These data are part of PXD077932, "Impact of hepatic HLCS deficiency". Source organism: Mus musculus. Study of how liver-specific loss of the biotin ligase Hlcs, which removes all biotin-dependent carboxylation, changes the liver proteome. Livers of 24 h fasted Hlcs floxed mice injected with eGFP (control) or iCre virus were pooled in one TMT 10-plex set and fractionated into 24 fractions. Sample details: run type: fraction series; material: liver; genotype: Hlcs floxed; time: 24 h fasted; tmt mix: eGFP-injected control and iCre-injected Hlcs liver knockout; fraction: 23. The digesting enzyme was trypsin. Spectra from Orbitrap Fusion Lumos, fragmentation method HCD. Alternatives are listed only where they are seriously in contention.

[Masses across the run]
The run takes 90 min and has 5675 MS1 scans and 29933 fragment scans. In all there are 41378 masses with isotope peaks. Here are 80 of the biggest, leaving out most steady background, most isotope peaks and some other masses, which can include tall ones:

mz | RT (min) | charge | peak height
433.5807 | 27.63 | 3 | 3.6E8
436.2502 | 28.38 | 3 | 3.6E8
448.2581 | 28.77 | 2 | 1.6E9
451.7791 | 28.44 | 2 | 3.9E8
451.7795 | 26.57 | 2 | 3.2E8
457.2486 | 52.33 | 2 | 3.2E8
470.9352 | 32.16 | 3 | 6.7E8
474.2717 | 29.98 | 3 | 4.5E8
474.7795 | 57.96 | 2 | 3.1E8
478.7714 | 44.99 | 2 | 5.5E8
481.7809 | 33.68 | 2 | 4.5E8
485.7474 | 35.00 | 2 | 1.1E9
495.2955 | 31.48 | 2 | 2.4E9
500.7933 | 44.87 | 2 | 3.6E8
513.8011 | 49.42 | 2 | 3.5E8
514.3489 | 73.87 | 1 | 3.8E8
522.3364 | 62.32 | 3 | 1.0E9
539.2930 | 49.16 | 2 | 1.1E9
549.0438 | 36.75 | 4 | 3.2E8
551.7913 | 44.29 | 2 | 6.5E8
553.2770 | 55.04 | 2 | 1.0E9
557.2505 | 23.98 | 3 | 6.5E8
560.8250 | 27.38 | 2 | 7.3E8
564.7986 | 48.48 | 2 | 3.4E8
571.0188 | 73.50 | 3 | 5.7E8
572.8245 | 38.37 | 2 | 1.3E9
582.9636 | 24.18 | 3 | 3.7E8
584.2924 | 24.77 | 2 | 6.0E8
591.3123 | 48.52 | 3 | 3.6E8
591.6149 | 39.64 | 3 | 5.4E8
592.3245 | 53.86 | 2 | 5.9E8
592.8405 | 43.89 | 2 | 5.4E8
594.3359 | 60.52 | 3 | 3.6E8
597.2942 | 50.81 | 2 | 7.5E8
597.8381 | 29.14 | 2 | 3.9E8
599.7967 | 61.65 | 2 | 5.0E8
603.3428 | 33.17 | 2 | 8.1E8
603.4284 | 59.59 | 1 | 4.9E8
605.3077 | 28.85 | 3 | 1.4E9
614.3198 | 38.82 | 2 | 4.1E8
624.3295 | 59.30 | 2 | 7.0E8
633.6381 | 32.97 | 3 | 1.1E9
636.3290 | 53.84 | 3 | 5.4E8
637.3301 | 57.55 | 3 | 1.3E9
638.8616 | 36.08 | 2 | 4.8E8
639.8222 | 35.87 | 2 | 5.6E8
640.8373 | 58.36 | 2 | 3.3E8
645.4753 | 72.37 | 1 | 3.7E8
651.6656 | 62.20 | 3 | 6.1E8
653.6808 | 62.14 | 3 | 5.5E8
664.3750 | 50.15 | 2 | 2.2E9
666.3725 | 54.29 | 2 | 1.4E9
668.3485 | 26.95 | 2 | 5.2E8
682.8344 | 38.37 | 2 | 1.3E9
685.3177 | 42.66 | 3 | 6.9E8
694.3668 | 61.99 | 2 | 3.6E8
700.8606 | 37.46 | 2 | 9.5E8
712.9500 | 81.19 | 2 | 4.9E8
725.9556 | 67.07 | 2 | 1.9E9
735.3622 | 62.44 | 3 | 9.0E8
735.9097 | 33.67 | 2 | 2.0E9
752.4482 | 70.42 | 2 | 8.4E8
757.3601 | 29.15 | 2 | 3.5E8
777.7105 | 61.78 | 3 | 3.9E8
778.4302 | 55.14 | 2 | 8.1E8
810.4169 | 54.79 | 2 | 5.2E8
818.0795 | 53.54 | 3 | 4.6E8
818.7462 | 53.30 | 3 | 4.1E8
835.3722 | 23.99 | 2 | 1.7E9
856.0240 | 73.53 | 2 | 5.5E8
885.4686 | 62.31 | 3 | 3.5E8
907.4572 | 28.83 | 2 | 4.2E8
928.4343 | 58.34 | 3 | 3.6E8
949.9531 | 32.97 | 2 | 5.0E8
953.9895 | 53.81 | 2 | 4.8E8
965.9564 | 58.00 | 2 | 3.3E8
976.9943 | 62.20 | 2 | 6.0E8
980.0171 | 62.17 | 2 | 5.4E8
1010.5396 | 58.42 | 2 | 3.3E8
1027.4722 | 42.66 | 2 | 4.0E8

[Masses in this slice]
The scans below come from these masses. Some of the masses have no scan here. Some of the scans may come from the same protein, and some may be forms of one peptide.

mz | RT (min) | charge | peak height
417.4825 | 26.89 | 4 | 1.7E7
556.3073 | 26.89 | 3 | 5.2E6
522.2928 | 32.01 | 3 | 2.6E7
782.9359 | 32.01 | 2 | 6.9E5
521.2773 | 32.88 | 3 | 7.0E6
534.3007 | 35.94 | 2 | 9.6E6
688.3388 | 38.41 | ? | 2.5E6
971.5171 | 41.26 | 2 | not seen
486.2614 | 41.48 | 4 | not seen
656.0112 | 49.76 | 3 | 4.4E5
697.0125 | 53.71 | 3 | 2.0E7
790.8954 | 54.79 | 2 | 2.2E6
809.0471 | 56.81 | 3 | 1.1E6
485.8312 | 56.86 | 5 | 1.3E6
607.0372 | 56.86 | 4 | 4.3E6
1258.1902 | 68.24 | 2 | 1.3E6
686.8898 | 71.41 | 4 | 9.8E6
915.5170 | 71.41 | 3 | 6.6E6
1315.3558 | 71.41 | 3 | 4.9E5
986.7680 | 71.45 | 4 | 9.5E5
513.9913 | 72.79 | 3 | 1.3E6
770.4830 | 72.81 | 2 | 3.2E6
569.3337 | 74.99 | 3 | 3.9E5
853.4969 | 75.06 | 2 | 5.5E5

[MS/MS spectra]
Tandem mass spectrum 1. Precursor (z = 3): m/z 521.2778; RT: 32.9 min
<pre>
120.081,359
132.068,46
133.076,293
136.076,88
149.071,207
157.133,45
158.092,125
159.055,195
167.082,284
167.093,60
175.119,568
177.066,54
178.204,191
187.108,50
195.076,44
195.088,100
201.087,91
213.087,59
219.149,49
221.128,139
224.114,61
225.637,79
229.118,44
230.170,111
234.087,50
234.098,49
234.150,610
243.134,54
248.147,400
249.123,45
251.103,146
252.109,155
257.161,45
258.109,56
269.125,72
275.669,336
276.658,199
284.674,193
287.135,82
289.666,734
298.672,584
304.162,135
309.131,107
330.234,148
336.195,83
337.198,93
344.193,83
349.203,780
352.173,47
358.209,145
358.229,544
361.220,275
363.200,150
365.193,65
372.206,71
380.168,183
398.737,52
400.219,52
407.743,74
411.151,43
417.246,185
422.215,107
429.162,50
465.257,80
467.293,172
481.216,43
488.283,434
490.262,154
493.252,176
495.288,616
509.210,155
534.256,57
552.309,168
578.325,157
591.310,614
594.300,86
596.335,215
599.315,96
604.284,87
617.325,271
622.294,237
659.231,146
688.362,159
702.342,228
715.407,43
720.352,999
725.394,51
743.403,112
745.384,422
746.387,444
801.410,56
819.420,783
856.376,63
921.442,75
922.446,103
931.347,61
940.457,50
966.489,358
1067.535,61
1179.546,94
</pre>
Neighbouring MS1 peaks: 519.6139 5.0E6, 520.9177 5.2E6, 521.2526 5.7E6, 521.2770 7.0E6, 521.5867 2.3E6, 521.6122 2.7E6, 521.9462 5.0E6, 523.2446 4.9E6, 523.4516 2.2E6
Peptide matches:
1. [+229.1629]-QHTFVETESVR - 99%
Source protein: Coatomer subunit delta (Arcn1, Q5XJY5)
Marked peaks: 120.081 F immonium, 158.092 y1-NH3, 175.119 y1, 187.108 int(SV), 221.128 int(TF-CO), 229.118 int(VE), 230.170 whole tag, 248.147 b2(2+), 249.123 int(TF), 257.161 y2-NH3, 289.666 b3-H2O(2+), 298.672 b3(2+), 330.234 a1, 344.193 y3-NH3, 358.229 b1, 361.220 y3, 363.200 b4-H2O(2+), 372.206 b4(2+), 467.293 a2, 490.262 y4, 495.288 b2, 578.325 b3-H2O, 591.310 y5, 596.335 b3, 702.342 y6-H2O, 715.407 a4, 720.352 y6, 725.394 b4-H2O, 743.403 b4, 801.410 y7-H2O, 819.420 y7, 966.489 y8, 1067.535 y9

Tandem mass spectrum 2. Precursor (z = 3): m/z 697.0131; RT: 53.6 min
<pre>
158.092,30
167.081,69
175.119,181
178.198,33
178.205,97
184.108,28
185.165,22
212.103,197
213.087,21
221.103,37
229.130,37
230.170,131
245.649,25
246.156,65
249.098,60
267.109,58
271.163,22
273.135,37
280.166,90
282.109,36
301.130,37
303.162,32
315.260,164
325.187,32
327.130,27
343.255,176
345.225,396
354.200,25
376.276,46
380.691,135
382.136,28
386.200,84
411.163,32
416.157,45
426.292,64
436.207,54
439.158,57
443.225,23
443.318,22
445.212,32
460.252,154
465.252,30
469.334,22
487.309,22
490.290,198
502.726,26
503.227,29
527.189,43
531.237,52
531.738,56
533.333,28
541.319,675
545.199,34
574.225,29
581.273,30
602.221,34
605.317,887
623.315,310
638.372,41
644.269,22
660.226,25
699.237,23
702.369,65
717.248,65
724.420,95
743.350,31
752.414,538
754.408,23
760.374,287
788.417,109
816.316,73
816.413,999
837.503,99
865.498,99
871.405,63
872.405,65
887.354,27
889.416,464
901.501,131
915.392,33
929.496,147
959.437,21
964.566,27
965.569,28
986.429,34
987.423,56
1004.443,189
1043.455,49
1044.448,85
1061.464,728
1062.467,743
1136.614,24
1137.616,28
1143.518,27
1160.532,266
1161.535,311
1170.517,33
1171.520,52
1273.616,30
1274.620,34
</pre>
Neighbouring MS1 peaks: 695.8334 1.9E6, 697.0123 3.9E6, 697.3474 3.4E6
Peptide matches:
1. [+229.1629]-IM[+15.9949]DPNIVGN[+0.9840]EHYDVAR - 99%
Source protein: ATP synthase F(1) complex catalytic subunit beta, mitochondrial (Atp5f1b, P56480)
Marked peaks: 158.092 y1-NH3, 175.119 y1, 184.108 int(PN-CO), 212.103 int(PN), 213.087 int(DP), 229.130 y2-NH3, 230.170 whole tag, 246.156 y2, 249.098 int(EH-H2O), 267.109 int(EH), 273.135 int(HY-CO), 301.130 int(HY), 315.260 a1, 325.187 int(PNI), 327.130 int(DPN), 343.255 b1, 345.225 y3, 380.691 y6(2+), 382.136 int(N[+0.9840]EH), 416.157 int(HYD), 426.292 b2-CH4SO, 436.207 y7-H2O(2+), 439.158 int(GN[+0.9840]EH), 443.225 y4-NH3, 445.212 y7(2+), 460.252 y4, 490.290 b2, 502.726 y8(2+), 503.227 y8(2+)+i, 531.237 y9(2+), 531.738 y9(2+)+i, 541.319 b3-CH4SO, 545.199 int(N[+0.9840]EHY), 605.317 b3, 623.315 y5, 638.372 b4-CH4SO, 702.369 b4, 743.350 y6-NH3, 752.414 b5-CH4SO, 760.374 y6, 788.417 a5, 816.413 b5, 865.498 b6-CH4SO, 871.405 y7-H2O, 872.405 y7-H2O+i, 889.416 y7, 901.501 a6, 929.496 b6, 964.566 b7-CH4SO, 965.569 b7-CH4SO+i, 986.429 y8-H2O, 987.423 y8-NH3, 1004.443 y8, 1043.455 y9-H2O, 1044.448 y9-NH3, 1061.464 y9, 1062.467 y9+i, 1136.614 b9-CH4SO, 1137.616 b9-CH4SO+i, 1160.532 y10, 1161.535 y10+i, 1273.616 y11, 1274.620 y11+i

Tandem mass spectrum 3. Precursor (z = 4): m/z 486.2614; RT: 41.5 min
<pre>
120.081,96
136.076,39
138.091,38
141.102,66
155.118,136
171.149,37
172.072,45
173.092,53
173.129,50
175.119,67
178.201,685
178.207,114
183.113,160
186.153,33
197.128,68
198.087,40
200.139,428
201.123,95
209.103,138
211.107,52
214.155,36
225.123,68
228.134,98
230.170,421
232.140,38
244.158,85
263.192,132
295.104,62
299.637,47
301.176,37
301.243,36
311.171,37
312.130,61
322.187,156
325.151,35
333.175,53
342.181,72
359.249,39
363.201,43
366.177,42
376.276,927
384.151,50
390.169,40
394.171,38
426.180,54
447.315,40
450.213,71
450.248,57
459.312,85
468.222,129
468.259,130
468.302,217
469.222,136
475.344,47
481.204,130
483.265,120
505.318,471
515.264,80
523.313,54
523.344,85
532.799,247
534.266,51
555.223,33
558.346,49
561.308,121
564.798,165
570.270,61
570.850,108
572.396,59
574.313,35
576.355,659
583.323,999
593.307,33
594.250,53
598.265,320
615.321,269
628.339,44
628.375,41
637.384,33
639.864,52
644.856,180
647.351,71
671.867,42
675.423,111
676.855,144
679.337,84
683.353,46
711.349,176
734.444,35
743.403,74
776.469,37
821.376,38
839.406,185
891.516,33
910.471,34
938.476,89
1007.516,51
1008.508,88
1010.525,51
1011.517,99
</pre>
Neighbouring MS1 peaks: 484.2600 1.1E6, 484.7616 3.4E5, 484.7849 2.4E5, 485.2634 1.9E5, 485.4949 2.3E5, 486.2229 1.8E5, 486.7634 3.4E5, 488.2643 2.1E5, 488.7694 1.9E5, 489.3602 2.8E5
Peptide matches:
1. AHLM[+15.9949]EIQVNGGTVAEK[+229.1629] - 99%
Source protein: Large ribosomal subunit protein uL3 (Rpl3, P27659)
Marked peaks: 209.103 b2, 230.170 whole tag, 244.158 y2-H2O(2+), 299.637 b5(2+), 322.187 b3, 359.249 y1-NH3, 376.276 y1, 390.169 int(LM[+15.9949]E), 469.222 b4, 505.318 y2, 534.266 b5-CH4SO, 558.346 y3-H2O, 570.270 a5, 576.355 y3, 598.265 b5, 647.351 b6-CH4SO, 675.423 y4, 683.353 a6, 711.349 b6, 776.469 y5, 839.406 b7, 938.476 b8

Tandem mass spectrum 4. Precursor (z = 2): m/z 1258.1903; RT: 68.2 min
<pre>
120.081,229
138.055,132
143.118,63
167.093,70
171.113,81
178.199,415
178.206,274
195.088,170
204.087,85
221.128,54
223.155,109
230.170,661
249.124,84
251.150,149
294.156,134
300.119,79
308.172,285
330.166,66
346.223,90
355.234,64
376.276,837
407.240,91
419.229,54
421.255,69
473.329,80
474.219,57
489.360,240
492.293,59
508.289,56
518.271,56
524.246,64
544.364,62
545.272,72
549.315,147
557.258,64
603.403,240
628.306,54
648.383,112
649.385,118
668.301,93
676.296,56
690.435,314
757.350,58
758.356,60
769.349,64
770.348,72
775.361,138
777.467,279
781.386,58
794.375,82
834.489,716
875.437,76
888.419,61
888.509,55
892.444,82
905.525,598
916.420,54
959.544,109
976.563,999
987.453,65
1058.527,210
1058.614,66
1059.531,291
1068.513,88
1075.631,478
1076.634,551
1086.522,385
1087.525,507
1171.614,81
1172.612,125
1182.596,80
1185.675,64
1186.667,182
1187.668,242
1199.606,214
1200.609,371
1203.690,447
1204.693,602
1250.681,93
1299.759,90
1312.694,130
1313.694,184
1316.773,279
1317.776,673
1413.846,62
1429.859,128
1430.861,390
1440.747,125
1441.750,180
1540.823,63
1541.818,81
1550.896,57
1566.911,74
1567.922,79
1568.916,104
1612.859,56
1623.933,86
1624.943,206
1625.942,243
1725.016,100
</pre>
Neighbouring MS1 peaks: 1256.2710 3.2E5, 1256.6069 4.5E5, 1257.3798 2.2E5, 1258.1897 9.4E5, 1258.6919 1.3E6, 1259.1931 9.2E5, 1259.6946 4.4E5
Peptide matches:
1. VAFTGSTEVGHLIQVAAGSSNLK[+229.1629] - 99%
Source protein: Aldehyde dehydrogenase, mitochondrial (Aldh2, P47738)
Marked peaks: 120.081 F immonium, 143.118 a2, 167.093 int(GH-CO), 171.113 b2, 195.088 int(GH), 221.128 int(FT-CO), 223.155 int(HL-CO), 230.170 whole tag, 249.124 int(FT), 251.150 int(HL), 294.156 int(VGH), 308.172 int(GHL), 330.166 int(TEV), 355.234 int(LIQ), 376.276 y1, 407.240 int(VGHL), 419.229 b4, 421.255 int(GHLI), 489.360 y2, 492.293 int(HLIQ), 545.272 b6-H2O, 603.403 y3, 690.435 y4, 775.361 b8-H2O, 777.467 y5, 834.489 y6, 892.444 b9, 905.525 y7, 959.544 y8-NH3, 976.563 y8, 1058.527 a11, 1058.614 y9-NH3, 1068.513 b11-H2O, 1075.631 y9, 1076.634 y9+i, 1086.522 b11, 1087.525 b11+i, 1171.614 a12, 1185.675 y10-H2O, 1186.667 y10-NH3, 1187.668 y10-NH3+i, 1199.606 b12, 1203.690 y10, 1204.693 y10+i, 1299.759 y11-NH3, 1312.694 b13, 1313.694 b13+i, 1316.773 y11, 1429.859 y12, 1440.747 b14, 1441.750 b14+i, 1566.911 y13, 1567.922 y13+i, 1568.916 y13+2i, 1623.933 y14

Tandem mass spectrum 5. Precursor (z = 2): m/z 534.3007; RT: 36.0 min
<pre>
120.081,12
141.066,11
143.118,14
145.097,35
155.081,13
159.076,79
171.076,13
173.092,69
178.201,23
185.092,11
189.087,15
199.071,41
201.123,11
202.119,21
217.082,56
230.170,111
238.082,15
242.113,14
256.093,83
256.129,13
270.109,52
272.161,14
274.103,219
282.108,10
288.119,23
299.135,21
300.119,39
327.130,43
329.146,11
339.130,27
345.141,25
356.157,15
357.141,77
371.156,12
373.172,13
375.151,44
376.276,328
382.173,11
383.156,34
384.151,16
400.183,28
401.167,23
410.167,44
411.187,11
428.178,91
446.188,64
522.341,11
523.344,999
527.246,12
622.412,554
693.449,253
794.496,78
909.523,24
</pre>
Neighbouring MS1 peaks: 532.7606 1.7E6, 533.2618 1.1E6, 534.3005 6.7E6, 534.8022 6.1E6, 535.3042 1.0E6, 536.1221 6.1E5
Peptide matches:
1. TGDTAVFK[+229.1629] - 99%
Source protein: Malonate--CoA ligase ACSF3, mitochondrial (Acsf3, Q3URE1)
Marked peaks: 120.081 F immonium, 141.066 b2-H2O, 145.097 int(TA-CO), 155.081 int(TA-H2O), 159.076 b2, 173.092 int(TA), 189.087 int(DT-CO), 199.071 int(DT-H2O), 217.082 int(DT), 230.170 whole tag, 256.093 b3-H2O, 270.109 int(DTA-H2O), 272.161 int(TAV), 274.103 b3, 288.119 int(DTA), 345.141 int(GDTA), 357.141 b4-H2O, 375.151 b4, 376.276 y1, 428.178 b5-H2O, 446.188 b5, 523.344 y2, 527.246 b6-H2O, 622.412 y3, 693.449 y4, 794.496 y5, 909.523 y6

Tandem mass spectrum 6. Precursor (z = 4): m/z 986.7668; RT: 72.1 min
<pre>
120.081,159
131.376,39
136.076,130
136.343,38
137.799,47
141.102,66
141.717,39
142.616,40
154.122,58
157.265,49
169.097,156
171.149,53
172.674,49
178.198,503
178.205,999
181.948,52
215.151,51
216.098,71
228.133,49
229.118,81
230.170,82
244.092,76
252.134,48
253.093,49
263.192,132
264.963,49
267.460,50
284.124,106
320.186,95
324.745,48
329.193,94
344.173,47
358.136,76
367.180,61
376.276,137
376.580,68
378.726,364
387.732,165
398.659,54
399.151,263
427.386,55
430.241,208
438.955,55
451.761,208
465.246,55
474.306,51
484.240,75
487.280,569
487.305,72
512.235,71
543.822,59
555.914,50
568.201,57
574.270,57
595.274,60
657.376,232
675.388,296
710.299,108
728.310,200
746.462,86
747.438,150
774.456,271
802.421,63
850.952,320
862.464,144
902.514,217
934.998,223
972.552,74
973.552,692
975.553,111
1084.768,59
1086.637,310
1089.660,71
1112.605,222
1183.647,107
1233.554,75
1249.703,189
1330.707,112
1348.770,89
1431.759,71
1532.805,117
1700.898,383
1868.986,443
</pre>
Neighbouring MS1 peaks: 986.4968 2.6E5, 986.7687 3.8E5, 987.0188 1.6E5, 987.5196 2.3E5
Peptide matches:
1. [+229.1629]-GSITSVQAIYVPADDLTDPAPATTFAHLDATTVLSR - 99%
Source protein: ATP synthase F(1) complex catalytic subunit beta, mitochondrial (Atp5f1b, P56480)
Marked peaks: 120.081 F immonium, 136.076 Y immonium, 141.102 int(PA-CO), 169.097 int(PA), 228.133 int(VQ), 229.118 int(DL), 230.170 whole tag, 284.124 int(PAD), 399.151 int(PADD), 474.306 y4, 487.305 b3, 512.235 int(PADDL), 657.376 b5-H2O, 675.388 b5, 746.462 a6, 747.438 y7, 774.456 b6, 802.421 y15(2+), 850.952 y16(2+), 862.464 y8, 902.514 b7, 934.998 y18(2+), 973.552 b8, 975.553 y9, 1086.637 b9, 1112.605 y10, 1183.647 y11, 1249.703 b10, 1330.707 y12, 1348.770 b11, 1431.759 y13, 1532.805 y14, 1700.898 y16, 1868.986 y18

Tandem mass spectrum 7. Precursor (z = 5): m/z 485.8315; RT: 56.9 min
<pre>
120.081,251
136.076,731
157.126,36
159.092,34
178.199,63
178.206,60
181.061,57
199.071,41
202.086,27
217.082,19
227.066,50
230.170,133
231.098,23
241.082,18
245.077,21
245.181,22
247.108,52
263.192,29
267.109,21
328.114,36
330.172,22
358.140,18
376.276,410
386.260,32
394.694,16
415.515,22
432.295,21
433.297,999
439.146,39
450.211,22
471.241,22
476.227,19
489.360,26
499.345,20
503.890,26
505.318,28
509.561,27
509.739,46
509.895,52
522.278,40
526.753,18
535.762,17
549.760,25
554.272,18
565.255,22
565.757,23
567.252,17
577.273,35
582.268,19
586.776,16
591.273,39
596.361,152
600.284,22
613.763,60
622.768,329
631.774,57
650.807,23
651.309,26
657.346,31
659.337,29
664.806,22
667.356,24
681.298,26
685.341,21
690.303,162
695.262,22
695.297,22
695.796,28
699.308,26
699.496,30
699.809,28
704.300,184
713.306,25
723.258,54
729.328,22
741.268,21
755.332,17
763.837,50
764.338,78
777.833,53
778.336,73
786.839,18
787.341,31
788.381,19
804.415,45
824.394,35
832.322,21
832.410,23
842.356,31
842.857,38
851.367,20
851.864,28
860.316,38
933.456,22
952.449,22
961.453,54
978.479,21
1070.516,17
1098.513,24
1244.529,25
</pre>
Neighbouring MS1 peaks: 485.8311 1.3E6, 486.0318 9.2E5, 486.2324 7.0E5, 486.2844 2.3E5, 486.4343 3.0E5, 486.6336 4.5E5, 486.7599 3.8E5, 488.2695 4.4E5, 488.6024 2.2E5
Peptide matches:
1. EDTEEHHLRDYFEQYGK[+229.1629] - 99%
Source protein: Heterogeneous nuclear ribonucleoprotein A1 (Hnrnpa1, P49312)
Marked peaks: 120.081 F immonium, 136.076 Y immonium, 217.082 a2, 227.066 b2-H2O, 230.170 whole tag, 231.098 int(TE), 245.077 b2, 267.109 int(EH), 328.114 b3-H2O, 376.276 y1, 433.297 y2, 522.278 int(HLRD), 565.255 b9-H2O(2+), 565.757 b9-H2O(2+)+i, 582.268 int(RDYF), 596.361 y3, 622.768 b10-H2O(2+), 631.774 b10(2+), 704.300 b11-H2O(2+), 713.306 b11(2+), 723.258 b6-H2O, 741.268 b6, 777.833 b12-H2O(2+), 778.336 b12-H2O(2+)+i, 786.839 b12(2+), 787.341 b12(2+)+i, 842.356 b13-H2O(2+), 842.857 b13-H2O(2+)+i, 851.367 b13(2+), 851.864 b13(2+)+i, 860.316 b7-H2O, 1244.529 b10-H2O

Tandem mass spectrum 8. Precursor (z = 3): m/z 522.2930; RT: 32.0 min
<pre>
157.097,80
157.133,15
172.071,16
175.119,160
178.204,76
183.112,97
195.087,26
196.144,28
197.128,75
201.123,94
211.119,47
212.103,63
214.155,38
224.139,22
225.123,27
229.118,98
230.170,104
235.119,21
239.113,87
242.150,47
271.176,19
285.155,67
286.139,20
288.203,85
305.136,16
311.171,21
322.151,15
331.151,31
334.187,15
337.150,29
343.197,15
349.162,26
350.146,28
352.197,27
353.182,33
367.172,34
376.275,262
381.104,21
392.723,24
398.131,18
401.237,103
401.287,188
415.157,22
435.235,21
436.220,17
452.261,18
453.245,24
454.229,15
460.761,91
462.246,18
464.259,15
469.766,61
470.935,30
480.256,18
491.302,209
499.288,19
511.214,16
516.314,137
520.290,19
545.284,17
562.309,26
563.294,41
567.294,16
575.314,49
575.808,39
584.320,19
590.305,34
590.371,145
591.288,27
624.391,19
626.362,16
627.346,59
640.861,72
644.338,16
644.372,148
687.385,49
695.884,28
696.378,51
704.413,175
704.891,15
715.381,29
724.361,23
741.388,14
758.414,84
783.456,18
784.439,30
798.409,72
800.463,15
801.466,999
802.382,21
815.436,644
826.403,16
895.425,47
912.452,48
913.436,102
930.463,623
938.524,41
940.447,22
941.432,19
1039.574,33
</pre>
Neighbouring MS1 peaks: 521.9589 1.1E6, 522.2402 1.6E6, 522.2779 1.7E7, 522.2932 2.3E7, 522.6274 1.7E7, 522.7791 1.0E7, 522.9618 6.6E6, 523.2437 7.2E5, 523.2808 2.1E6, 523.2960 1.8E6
Peptide matches:
1. GVQLQTHPNVDK[+229.1629] - 99%
Source protein: Coatomer subunit delta (Arcn1, Q5XJY5)
Marked peaks: 157.097 b2, 230.170 whole tag, 285.155 b3, 311.171 int(PNV), 343.197 int(LQT), 349.162 int(HPN), 367.172 int(QTH), 376.275 y1, 392.723 y5-NH3(2+), 401.237 y5(2+), 460.761 y6-H2O(2+), 469.766 y6(2+), 480.256 int(LQTH), 491.302 y2, 520.290 y7(2+), 575.314 y8-H2O(2+), 575.808 y8-NH3(2+), 584.320 y8(2+), 590.371 y3, 627.346 b6, 640.861 y9(2+), 687.385 y4-NH3, 695.884 y10-H2O(2+), 696.378 y10-NH3(2+), 704.413 y4, 704.891 y10(2+), 783.456 y5-H2O, 784.439 y5-NH3, 801.466 y5, 938.524 y6, 1039.574 y7

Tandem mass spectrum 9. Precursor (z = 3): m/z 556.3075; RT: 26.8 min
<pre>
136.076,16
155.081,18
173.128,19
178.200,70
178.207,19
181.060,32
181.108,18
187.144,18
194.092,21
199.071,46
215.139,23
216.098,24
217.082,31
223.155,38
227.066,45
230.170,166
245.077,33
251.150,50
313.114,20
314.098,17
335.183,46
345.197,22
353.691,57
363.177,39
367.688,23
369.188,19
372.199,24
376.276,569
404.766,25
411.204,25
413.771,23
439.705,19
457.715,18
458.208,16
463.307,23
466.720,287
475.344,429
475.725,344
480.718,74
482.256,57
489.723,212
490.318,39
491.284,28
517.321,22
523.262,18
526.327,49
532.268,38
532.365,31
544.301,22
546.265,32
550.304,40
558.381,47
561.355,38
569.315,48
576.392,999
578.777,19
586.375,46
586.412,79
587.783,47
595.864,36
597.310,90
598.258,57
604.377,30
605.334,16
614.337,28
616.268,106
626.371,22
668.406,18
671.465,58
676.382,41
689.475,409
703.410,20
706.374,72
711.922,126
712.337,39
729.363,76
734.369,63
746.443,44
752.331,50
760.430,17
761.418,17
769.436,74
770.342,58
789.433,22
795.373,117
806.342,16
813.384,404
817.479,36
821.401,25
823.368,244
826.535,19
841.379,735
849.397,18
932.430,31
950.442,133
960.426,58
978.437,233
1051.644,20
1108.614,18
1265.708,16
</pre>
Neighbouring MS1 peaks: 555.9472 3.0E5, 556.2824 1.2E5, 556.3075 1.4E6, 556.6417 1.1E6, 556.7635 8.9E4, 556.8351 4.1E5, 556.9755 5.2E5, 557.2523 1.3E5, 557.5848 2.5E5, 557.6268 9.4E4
Peptide matches:
1. EDSQRPGAHLTVK[+229.1629] - 99%
Source protein: Heterogeneous nuclear ribonucleoprotein A1 (Hnrnpa1, P49312)
Marked peaks: 155.081 int(PG), 187.144 int(LT-CO), 215.139 int(LT), 216.098 int(SQ), 217.082 a2, 223.155 int(HL-CO), 227.066 b2-H2O, 230.170 whole tag, 245.077 b2, 251.150 int(HL), 314.098 b3-H2O, 363.177 int(PGAH), 372.199 int(SQR), 376.276 y1, 404.766 y5-H2O(2+), 413.771 y5(2+), 475.344 y2, 480.718 b9-H2O(2+), 489.723 b9(2+), 517.321 y8-H2O(2+), 526.327 y8(2+), 546.265 b10(2+), 550.304 precursor-H2O(3+), 558.381 y3-H2O, 576.392 y3, 587.783 b11-H2O(2+), 595.864 y9-NH3(2+), 598.258 b5-H2O, 604.377 y9(2+), 616.268 b5, 668.406 y10(2+), 671.465 y4-H2O, 689.475 y4, 703.410 y11-NH3(2+), 711.922 y11(2+), 752.331 b7-H2O, 760.430 y12-H2O(2+), 769.436 y12(2+), 770.342 b7, 813.384 a8, 823.368 b8-H2O, 826.535 y5, 841.379 b8, 950.442 a9, 960.426 b9-H2O, 978.437 b9, 1051.644 y8

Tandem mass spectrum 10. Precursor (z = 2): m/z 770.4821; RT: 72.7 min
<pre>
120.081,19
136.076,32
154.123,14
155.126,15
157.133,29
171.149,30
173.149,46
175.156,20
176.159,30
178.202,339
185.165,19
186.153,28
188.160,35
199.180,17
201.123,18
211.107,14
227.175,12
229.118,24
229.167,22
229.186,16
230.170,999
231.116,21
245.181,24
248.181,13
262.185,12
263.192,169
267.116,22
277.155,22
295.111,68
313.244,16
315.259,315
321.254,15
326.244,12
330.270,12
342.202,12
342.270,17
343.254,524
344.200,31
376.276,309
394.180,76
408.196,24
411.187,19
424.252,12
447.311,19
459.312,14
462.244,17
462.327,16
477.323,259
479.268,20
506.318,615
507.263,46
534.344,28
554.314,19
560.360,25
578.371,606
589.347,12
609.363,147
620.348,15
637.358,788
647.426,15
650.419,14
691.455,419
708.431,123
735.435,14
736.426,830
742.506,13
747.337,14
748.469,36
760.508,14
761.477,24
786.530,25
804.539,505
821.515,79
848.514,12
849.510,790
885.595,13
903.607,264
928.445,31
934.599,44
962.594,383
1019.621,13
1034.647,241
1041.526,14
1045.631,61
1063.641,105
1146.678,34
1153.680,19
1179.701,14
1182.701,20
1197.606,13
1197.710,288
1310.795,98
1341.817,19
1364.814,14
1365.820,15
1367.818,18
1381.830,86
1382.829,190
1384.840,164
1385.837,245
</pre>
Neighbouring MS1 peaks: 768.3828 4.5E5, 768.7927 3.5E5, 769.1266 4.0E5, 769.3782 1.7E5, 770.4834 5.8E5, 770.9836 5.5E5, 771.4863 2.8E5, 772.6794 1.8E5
Peptide matches:
1. [+229.1629]-LYMVLITTK[+229.1629] - 99%
Source protein: Coatomer subunit delta (Arcn1, Q5XJY5)
Marked peaks: 136.076 Y immonium, 199.180 int(LI-CO), 227.175 int(LI), 230.170 whole tag, 231.116 int(MV), 267.116 int(YM-CO), 295.111 int(YM), 315.259 a1, 326.244 int(VLI), 343.254 b1, 344.200 int(MVL), 376.276 y1, 394.180 int(YMV), 459.312 y2-H2O, 477.323 y2, 506.318 b2, 507.263 int(YMVL), 560.360 y3-H2O, 578.371 y3, 609.363 a3, 637.358 b3, 691.455 y4, 708.431 a4, 736.426 b4, 761.477 precursor-H2O(2+), 786.530 y5-H2O, 804.539 y5, 821.515 a5, 849.510 b5, 885.595 y6-H2O, 903.607 y6, 934.599 a6, 962.594 b6, 1034.647 y7, 1045.631 b7-H2O, 1063.641 b7, 1146.678 b8-H2O, 1179.701 y8-H2O, 1197.710 y8

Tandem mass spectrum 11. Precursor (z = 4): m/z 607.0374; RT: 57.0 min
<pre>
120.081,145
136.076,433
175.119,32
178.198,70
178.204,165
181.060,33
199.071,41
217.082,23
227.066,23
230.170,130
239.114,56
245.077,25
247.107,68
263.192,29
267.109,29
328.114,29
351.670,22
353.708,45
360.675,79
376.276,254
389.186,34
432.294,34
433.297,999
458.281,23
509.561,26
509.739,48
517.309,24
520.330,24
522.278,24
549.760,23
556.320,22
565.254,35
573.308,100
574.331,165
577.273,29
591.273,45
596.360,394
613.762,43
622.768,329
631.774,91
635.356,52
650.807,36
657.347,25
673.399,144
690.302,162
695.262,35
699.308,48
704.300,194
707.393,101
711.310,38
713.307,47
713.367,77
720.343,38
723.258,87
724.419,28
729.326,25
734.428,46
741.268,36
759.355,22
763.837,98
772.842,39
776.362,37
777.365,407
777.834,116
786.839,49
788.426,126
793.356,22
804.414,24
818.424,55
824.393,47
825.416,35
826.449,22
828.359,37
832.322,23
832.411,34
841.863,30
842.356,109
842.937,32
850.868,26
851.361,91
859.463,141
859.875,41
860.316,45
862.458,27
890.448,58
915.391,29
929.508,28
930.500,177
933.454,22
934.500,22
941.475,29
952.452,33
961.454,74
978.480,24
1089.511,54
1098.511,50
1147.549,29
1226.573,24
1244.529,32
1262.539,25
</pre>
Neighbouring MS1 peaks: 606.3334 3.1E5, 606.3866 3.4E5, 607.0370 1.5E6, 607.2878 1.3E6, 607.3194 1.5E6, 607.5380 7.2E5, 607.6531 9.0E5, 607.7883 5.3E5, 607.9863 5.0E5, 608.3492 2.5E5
The same neutral mass as scan 7, in a different charge state and at about the same time. The peaks in common include scan 7's b6, b10(2+), b11(2+), b12(2+), b13(2+), y1, y2 and y3.
Peptide matches:
1. EDTEEHHLRDYFEQYGK[+229.1629] - 99%
Source protein: Heterogeneous nuclear ribonucleoprotein A1 (Hnrnpa1, P49312)
Marked peaks: 120.081 F immonium, 136.076 Y immonium, 217.082 a2, 227.066 b2-H2O, 230.170 whole tag, 239.114 int(EH-CO), 245.077 b2, 267.109 int(EH), 328.114 b3-H2O, 376.276 y1, 433.297 y2, 522.278 int(HLRD), 565.254 b9-H2O(2+), 596.360 y3, 622.768 b10-H2O(2+), 631.774 b10(2+), 704.300 b11-H2O(2+), 707.393 y4-NH3, 713.307 b11(2+), 723.258 b6-H2O, 724.419 y4, 741.268 b6, 777.834 b12-H2O(2+), 786.839 b12(2+), 842.356 b13-H2O(2+), 842.937 y11(2+), 851.361 b13(2+), 860.316 b7-H2O, 915.391 b14(2+), 1244.529 b10-H2O, 1262.539 b10

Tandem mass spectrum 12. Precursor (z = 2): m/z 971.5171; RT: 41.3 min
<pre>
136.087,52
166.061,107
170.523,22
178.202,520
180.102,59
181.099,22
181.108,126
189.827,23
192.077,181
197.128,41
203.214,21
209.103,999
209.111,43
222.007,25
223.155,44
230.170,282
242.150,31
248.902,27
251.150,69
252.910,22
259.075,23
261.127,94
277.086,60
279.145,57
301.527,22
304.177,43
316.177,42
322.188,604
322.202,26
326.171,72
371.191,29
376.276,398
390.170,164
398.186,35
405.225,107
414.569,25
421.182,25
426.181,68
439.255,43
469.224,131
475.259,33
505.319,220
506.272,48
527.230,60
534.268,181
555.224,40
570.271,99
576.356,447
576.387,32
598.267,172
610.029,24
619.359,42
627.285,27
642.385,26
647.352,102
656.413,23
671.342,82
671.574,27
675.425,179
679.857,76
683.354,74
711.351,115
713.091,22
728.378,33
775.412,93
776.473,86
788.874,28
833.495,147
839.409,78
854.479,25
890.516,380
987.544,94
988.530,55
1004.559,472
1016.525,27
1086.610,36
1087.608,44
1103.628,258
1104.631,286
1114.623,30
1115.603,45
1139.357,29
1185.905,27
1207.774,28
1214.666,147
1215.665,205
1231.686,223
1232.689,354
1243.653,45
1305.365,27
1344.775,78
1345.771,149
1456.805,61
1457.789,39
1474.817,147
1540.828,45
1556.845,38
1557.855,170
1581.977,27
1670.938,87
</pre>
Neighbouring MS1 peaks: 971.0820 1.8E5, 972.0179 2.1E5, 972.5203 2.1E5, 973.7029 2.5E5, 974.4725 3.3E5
The same neutral mass as scan 3, in a different charge state and at about the same time. Shared peaks include that scan's b5, b6, b7, y1, y2, y3, y4 and y5.
Peptide matches:
1. AHLM[+15.9949]EIQVNGGTVAEK[+229.1629] - 99%
Source protein: Large ribosomal subunit protein uL3 (Rpl3, P27659)
Marked peaks: 181.108 a2, 209.103 b2, 223.155 int(HL-CO), 230.170 whole tag, 242.150 int(IQ), 251.150 int(HL), 259.075 int(M[+15.9949]E-H2O), 261.127 int(LM[+15.9949]), 277.086 int(M[+15.9949]E), 304.177 b3-H2O, 322.188 b3, 371.191 int(EIQ), 376.276 y1, 390.170 int(LM[+15.9949]E), 398.186 int(HLM[+15.9949]), 405.225 b4-CH4SO, 469.224 b4, 505.319 y2, 527.230 int(HLM[+15.9949]E), 534.268 b5-CH4SO, 570.271 a5, 576.356 y3, 598.267 b5, 647.352 b6-CH4SO, 675.425 y4, 683.354 a6, 711.351 b6, 775.412 b7-CH4SO, 776.473 y5, 833.495 y6, 839.409 b7, 890.516 y7, 1004.559 y8, 1086.610 y9-NH3, 1087.608 y9-NH3+i, 1103.628 y9, 1104.631 y9+i, 1214.666 y10-NH3, 1215.665 y10-NH3+i, 1231.686 y10, 1344.775 y11, 1556.845 y13-CH4SO

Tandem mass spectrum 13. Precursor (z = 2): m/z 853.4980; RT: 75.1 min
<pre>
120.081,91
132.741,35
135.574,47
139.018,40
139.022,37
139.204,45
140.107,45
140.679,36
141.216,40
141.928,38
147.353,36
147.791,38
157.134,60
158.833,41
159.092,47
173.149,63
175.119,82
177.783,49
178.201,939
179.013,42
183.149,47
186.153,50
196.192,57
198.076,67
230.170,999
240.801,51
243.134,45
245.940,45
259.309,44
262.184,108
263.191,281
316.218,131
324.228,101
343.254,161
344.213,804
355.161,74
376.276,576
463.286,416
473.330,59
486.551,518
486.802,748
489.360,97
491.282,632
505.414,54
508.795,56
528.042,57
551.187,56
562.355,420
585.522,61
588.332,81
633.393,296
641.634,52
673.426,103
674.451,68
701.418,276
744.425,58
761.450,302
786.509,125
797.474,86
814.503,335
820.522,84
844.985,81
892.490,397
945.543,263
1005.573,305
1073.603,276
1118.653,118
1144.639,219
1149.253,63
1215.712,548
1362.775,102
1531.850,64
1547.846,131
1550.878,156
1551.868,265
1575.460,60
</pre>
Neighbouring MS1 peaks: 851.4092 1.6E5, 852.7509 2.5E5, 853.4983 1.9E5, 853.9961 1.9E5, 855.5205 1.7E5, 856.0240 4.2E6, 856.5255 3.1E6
Peptide matches:
1. [+229.1629]-NFPLLMQAWK[+229.1629] - 99%
Source protein: Aldehyde dehydrogenase, mitochondrial (Aldh2, P47738)
Marked peaks: 120.081 F immonium, 159.092 W immonium, 230.170 whole tag, 316.218 a1, 324.228 int(PLL), 344.213 b1, 376.276 y1, 463.286 a2, 491.282 b2, 562.355 y2, 588.332 b3, 633.393 y3, 673.426 a4, 701.418 b4, 744.425 y4-NH3, 761.450 y4, 786.509 a5, 797.474 b5-NH3, 814.503 b5, 844.985 precursor-NH3(2+), 892.490 y5, 945.543 b6, 1005.573 y6, 1073.603 b7, 1118.653 y7, 1144.639 b8, 1215.712 y8, 1362.775 y9

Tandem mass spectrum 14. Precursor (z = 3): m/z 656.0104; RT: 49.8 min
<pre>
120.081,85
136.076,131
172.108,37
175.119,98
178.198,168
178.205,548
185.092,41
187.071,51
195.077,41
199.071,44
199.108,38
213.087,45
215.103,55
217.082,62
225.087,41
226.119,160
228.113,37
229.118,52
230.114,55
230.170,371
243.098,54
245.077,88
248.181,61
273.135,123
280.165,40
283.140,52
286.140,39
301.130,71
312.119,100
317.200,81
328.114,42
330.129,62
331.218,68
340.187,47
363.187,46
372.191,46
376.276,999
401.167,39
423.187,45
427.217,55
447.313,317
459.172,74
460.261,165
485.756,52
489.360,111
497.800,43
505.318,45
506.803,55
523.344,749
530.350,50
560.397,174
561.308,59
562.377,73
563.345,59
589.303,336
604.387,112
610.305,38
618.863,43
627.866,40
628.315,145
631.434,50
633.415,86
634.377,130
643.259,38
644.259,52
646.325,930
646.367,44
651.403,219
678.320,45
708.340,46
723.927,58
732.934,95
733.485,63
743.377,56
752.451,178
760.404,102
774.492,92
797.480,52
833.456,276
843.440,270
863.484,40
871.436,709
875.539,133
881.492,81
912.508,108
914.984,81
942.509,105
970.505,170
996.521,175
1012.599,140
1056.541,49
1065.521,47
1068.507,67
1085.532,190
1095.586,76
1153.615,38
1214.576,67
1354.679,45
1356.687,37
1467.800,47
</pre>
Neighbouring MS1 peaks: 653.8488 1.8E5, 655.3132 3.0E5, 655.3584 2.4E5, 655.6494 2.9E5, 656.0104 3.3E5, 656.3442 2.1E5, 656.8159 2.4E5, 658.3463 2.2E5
Peptide matches:
1. [+229.1629]-TEQ[+0.9840]GPQVDETQFK[+229.1629] - 99%
Source protein: Aldehyde dehydrogenase, mitochondrial (Aldh2, P47738)
Marked peaks: 120.081 F immonium, 187.071 int(Q[+0.9840]G), 215.103 int(VD), 217.082 int(DE-CO), 226.119 int(PQ), 230.114 int(TQ), 230.170 whole tag, 245.077 int(DE), 283.140 int(GPQ), 331.218 b1, 376.276 y1, 460.261 b2, 523.344 y2, 561.308 a3, 589.303 b3, 628.315 b4-H2O, 634.377 y3-NH3, 646.325 b4, 651.403 y3, 743.377 b5, 752.451 y4, 843.440 a6, 863.484 y5-H2O, 871.436 b6, 881.492 y5, 942.509 a7, 970.505 b7, 996.521 y6, 1068.507 b8-NH3, 1085.532 b8, 1095.586 y7, 1214.576 b9

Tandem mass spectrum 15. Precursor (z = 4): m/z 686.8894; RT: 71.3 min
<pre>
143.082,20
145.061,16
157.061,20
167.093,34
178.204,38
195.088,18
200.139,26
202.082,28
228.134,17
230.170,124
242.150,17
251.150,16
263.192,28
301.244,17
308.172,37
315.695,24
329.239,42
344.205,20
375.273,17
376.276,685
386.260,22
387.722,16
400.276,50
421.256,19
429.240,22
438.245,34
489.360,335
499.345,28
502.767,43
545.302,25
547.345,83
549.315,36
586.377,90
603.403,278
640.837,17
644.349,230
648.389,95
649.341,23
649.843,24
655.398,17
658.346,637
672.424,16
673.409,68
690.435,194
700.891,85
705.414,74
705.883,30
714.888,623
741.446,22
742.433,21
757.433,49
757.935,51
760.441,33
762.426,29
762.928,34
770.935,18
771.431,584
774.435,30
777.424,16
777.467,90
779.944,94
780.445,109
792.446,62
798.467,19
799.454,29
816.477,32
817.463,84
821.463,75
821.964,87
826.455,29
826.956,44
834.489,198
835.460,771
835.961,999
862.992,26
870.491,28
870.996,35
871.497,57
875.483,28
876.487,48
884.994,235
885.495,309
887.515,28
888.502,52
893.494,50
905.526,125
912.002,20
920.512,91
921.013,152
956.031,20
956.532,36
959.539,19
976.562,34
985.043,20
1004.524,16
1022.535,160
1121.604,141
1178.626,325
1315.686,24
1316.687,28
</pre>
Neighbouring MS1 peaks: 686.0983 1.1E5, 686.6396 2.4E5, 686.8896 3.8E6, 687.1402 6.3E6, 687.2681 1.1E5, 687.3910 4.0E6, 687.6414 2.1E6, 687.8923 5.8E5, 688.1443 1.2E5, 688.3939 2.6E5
Against scan 4, this peptide measures about 229.16 Da heavier. Shared peaks include scan 4's y1, y2, y3, y4, y5, y6, y7 and y8. Shifted by that mass: that scan's b2 to 400.276, b4 to 648.389, b9 to 1121.604, b11 to 1315.686.
Peptide matches:
1. [+229.1629]-VAFTGSTEVGHLIQVAAGSSNLK[+229.1629] - 99%
Source protein: Aldehyde dehydrogenase, mitochondrial (Aldh2, P47738)
Marked peaks: 143.082 int(AA), 145.061 int(GS), 167.093 int(GH-CO), 195.088 int(GH), 200.139 int(QV-CO), 202.082 int(SN), 228.134 int(QV), 230.170 whole tag, 242.150 int(IQ), 251.150 int(HL), 301.244 a1, 308.172 int(GHL), 329.239 b1, 376.276 y1, 400.276 b2, 421.256 int(GHLI), 489.360 y2, 547.345 b3, 586.377 y3-NH3, 603.403 y3, 648.389 b4, 649.341 b11-H2O(2+), 649.843 b11-H2O(2+)+i, 658.346 b11(2+), 672.424 y4-H2O, 673.409 y4-NH3, 690.435 y4, 705.414 b5, 705.883 b12-H2O(2+), 714.888 b12(2+), 760.441 y5-NH3, 762.426 b13-H2O(2+), 762.928 b13-H2O(2+)+i, 771.431 b13(2+), 774.435 b6-H2O, 777.467 y5, 792.446 b6, 816.477 y6-H2O, 817.463 y6-NH3, 826.455 b14-H2O(2+), 826.956 b14-H2O(2+)+i, 834.489 y6, 835.460 b14(2+), 835.961 b14(2+)+i, 875.483 b7-H2O, 876.487 b15-NH3(2+), 884.994 b15(2+), 885.495 b15(2+)+i, 887.515 y7-H2O, 888.502 y7-NH3, 893.494 b7, 905.526 y7, 912.002 b16-NH3(2+), 920.512 b16(2+), 921.013 b16(2+)+i, 956.031 b17(2+), 956.532 b17(2+)+i, 959.539 y8-NH3, 976.562 y8, 1004.524 b8-H2O, 1022.535 b8, 1121.604 b9, 1178.626 b10, 1315.686 b11, 1316.687 b11+i

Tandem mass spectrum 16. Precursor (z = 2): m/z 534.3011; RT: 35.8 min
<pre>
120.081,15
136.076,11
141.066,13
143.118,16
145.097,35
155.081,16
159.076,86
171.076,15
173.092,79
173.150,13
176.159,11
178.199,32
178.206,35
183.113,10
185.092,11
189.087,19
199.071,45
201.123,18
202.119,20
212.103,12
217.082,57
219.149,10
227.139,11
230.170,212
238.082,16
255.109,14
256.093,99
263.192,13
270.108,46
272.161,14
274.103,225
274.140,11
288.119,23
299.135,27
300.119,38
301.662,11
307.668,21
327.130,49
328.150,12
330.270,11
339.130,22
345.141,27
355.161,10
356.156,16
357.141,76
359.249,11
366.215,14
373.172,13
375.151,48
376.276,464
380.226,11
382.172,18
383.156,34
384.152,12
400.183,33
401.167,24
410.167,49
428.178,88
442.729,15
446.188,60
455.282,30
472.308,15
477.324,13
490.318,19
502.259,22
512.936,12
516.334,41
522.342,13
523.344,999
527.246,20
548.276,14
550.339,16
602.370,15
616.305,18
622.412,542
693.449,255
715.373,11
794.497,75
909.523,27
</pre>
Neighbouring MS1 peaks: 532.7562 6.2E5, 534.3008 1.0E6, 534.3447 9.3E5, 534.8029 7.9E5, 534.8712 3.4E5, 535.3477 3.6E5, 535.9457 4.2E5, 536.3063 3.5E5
The same precursor as scan 5 and at about the same time. Shared peaks include scan 5's b4, b5, y1, y2, y3, y4, y5 and y6.
Peptide matches:
1. TGDTAVFK[+229.1629] - 99%
Source protein: Malonate--CoA ligase ACSF3, mitochondrial (Acsf3, Q3URE1)
Marked peaks: 120.081 F immonium, 141.066 b2-H2O, 145.097 int(TA-CO), 155.081 int(TA-H2O), 159.076 b2, 173.092 int(TA), 189.087 int(DT-CO), 199.071 int(DT-H2O), 217.082 int(DT), 230.170 whole tag, 256.093 b3-H2O, 270.108 int(DTA-H2O), 272.161 int(TAV), 274.103 b3, 288.119 int(DTA), 345.141 int(GDTA), 357.141 b4-H2O, 359.249 y1-NH3, 375.151 b4, 376.276 y1, 428.178 b5-H2O, 446.188 b5, 523.344 y2, 527.246 b6-H2O, 622.412 y3, 693.449 y4, 794.497 y5, 909.523 y6

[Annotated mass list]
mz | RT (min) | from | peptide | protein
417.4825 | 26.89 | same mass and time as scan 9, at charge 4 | EDSQRPGAHLTVK[+229.1629] | Hnrnpa1
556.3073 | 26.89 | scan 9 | EDSQRPGAHLTVK[+229.1629] | Hnrnpa1
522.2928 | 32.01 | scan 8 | GVQLQTHPNVDK[+229.1629] | Arcn1
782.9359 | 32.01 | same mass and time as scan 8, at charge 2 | GVQLQTHPNVDK[+229.1629] | Arcn1
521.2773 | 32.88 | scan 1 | [+229.1629]-QHTFVETESVR | Arcn1
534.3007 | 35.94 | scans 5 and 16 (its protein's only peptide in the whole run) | TGDTAVFK[+229.1629] | Acsf3 (rests on one peptide)
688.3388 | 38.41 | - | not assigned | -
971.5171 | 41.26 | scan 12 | AHLM[+15.9949]EIQVNGGTVAEK[+229.1629] | Rpl3
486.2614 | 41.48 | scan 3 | AHLM[+15.9949]EIQVNGGTVAEK[+229.1629] | Rpl3
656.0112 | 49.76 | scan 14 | [+229.1629]-TEQ[+0.9840]GPQVDETQFK[+229.1629] | Aldh2
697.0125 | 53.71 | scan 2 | [+229.1629]-IM[+15.9949]DPNIVGN[+0.9840]EHYDVAR | Atp5f1b
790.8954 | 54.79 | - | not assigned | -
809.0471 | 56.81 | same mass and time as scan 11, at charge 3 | EDTEEHHLRDYFEQYGK[+229.1629] | Hnrnpa1
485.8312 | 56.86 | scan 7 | EDTEEHHLRDYFEQYGK[+229.1629] | Hnrnpa1
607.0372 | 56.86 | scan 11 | EDTEEHHLRDYFEQYGK[+229.1629] | Hnrnpa1
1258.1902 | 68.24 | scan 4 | VAFTGSTEVGHLIQVAAGSSNLK[+229.1629] | Aldh2
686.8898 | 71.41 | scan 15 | [+229.1629]-VAFTGSTEVGHLIQVAAGSSNLK[+229.1629] | Aldh2
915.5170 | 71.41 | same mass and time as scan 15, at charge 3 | [+229.1629]-VAFTGSTEVGHLIQVAAGSSNLK[+229.1629] | Aldh2
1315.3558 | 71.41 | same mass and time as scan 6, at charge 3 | [+229.1629]-GSITSVQAIYVPADDLTDPAPATTFAHLDATTVLSR | Atp5f1b
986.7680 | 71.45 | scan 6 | [+229.1629]-GSITSVQAIYVPADDLTDPAPATTFAHLDATTVLSR | Atp5f1b
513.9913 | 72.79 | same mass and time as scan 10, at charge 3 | [+229.1629]-LYMVLITTK[+229.1629] | Arcn1
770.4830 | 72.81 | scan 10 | [+229.1629]-LYMVLITTK[+229.1629] | Arcn1
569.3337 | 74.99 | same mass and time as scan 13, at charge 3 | [+229.1629]-NFPLLMQAWK[+229.1629] | Aldh2
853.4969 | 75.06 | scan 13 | [+229.1629]-NFPLLMQAWK[+229.1629] | Aldh2

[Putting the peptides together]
- Scans 1, 8 and 10: 3 peptides of Coatomer subunit delta (Arcn1, Q5XJY5). These scans cover residues 45-55, 64-72 and 324-335 of its 511 residues.
- Scans 2 and 6: 2 peptides of ATP synthase F(1) complex catalytic subunit beta, mitochondrial (Atp5f1b, P56480). These scans cover residues 352-387 and 407-422 of its 529 residues.
- Scans 4, 13, 14 and 15: 3 peptides of Aldehyde dehydrogenase, mitochondrial (Aldh2, P47738). These scans cover residues 188-197, 260-282 and 358-370 of its 519 residues.
- Scans 7, 9 and 11: 2 peptides of Heterogeneous nuclear ribonucleoprotein A1 (Hnrnpa1, P49312). These scans cover residues 93-105 and 114-130 of its 320 residues.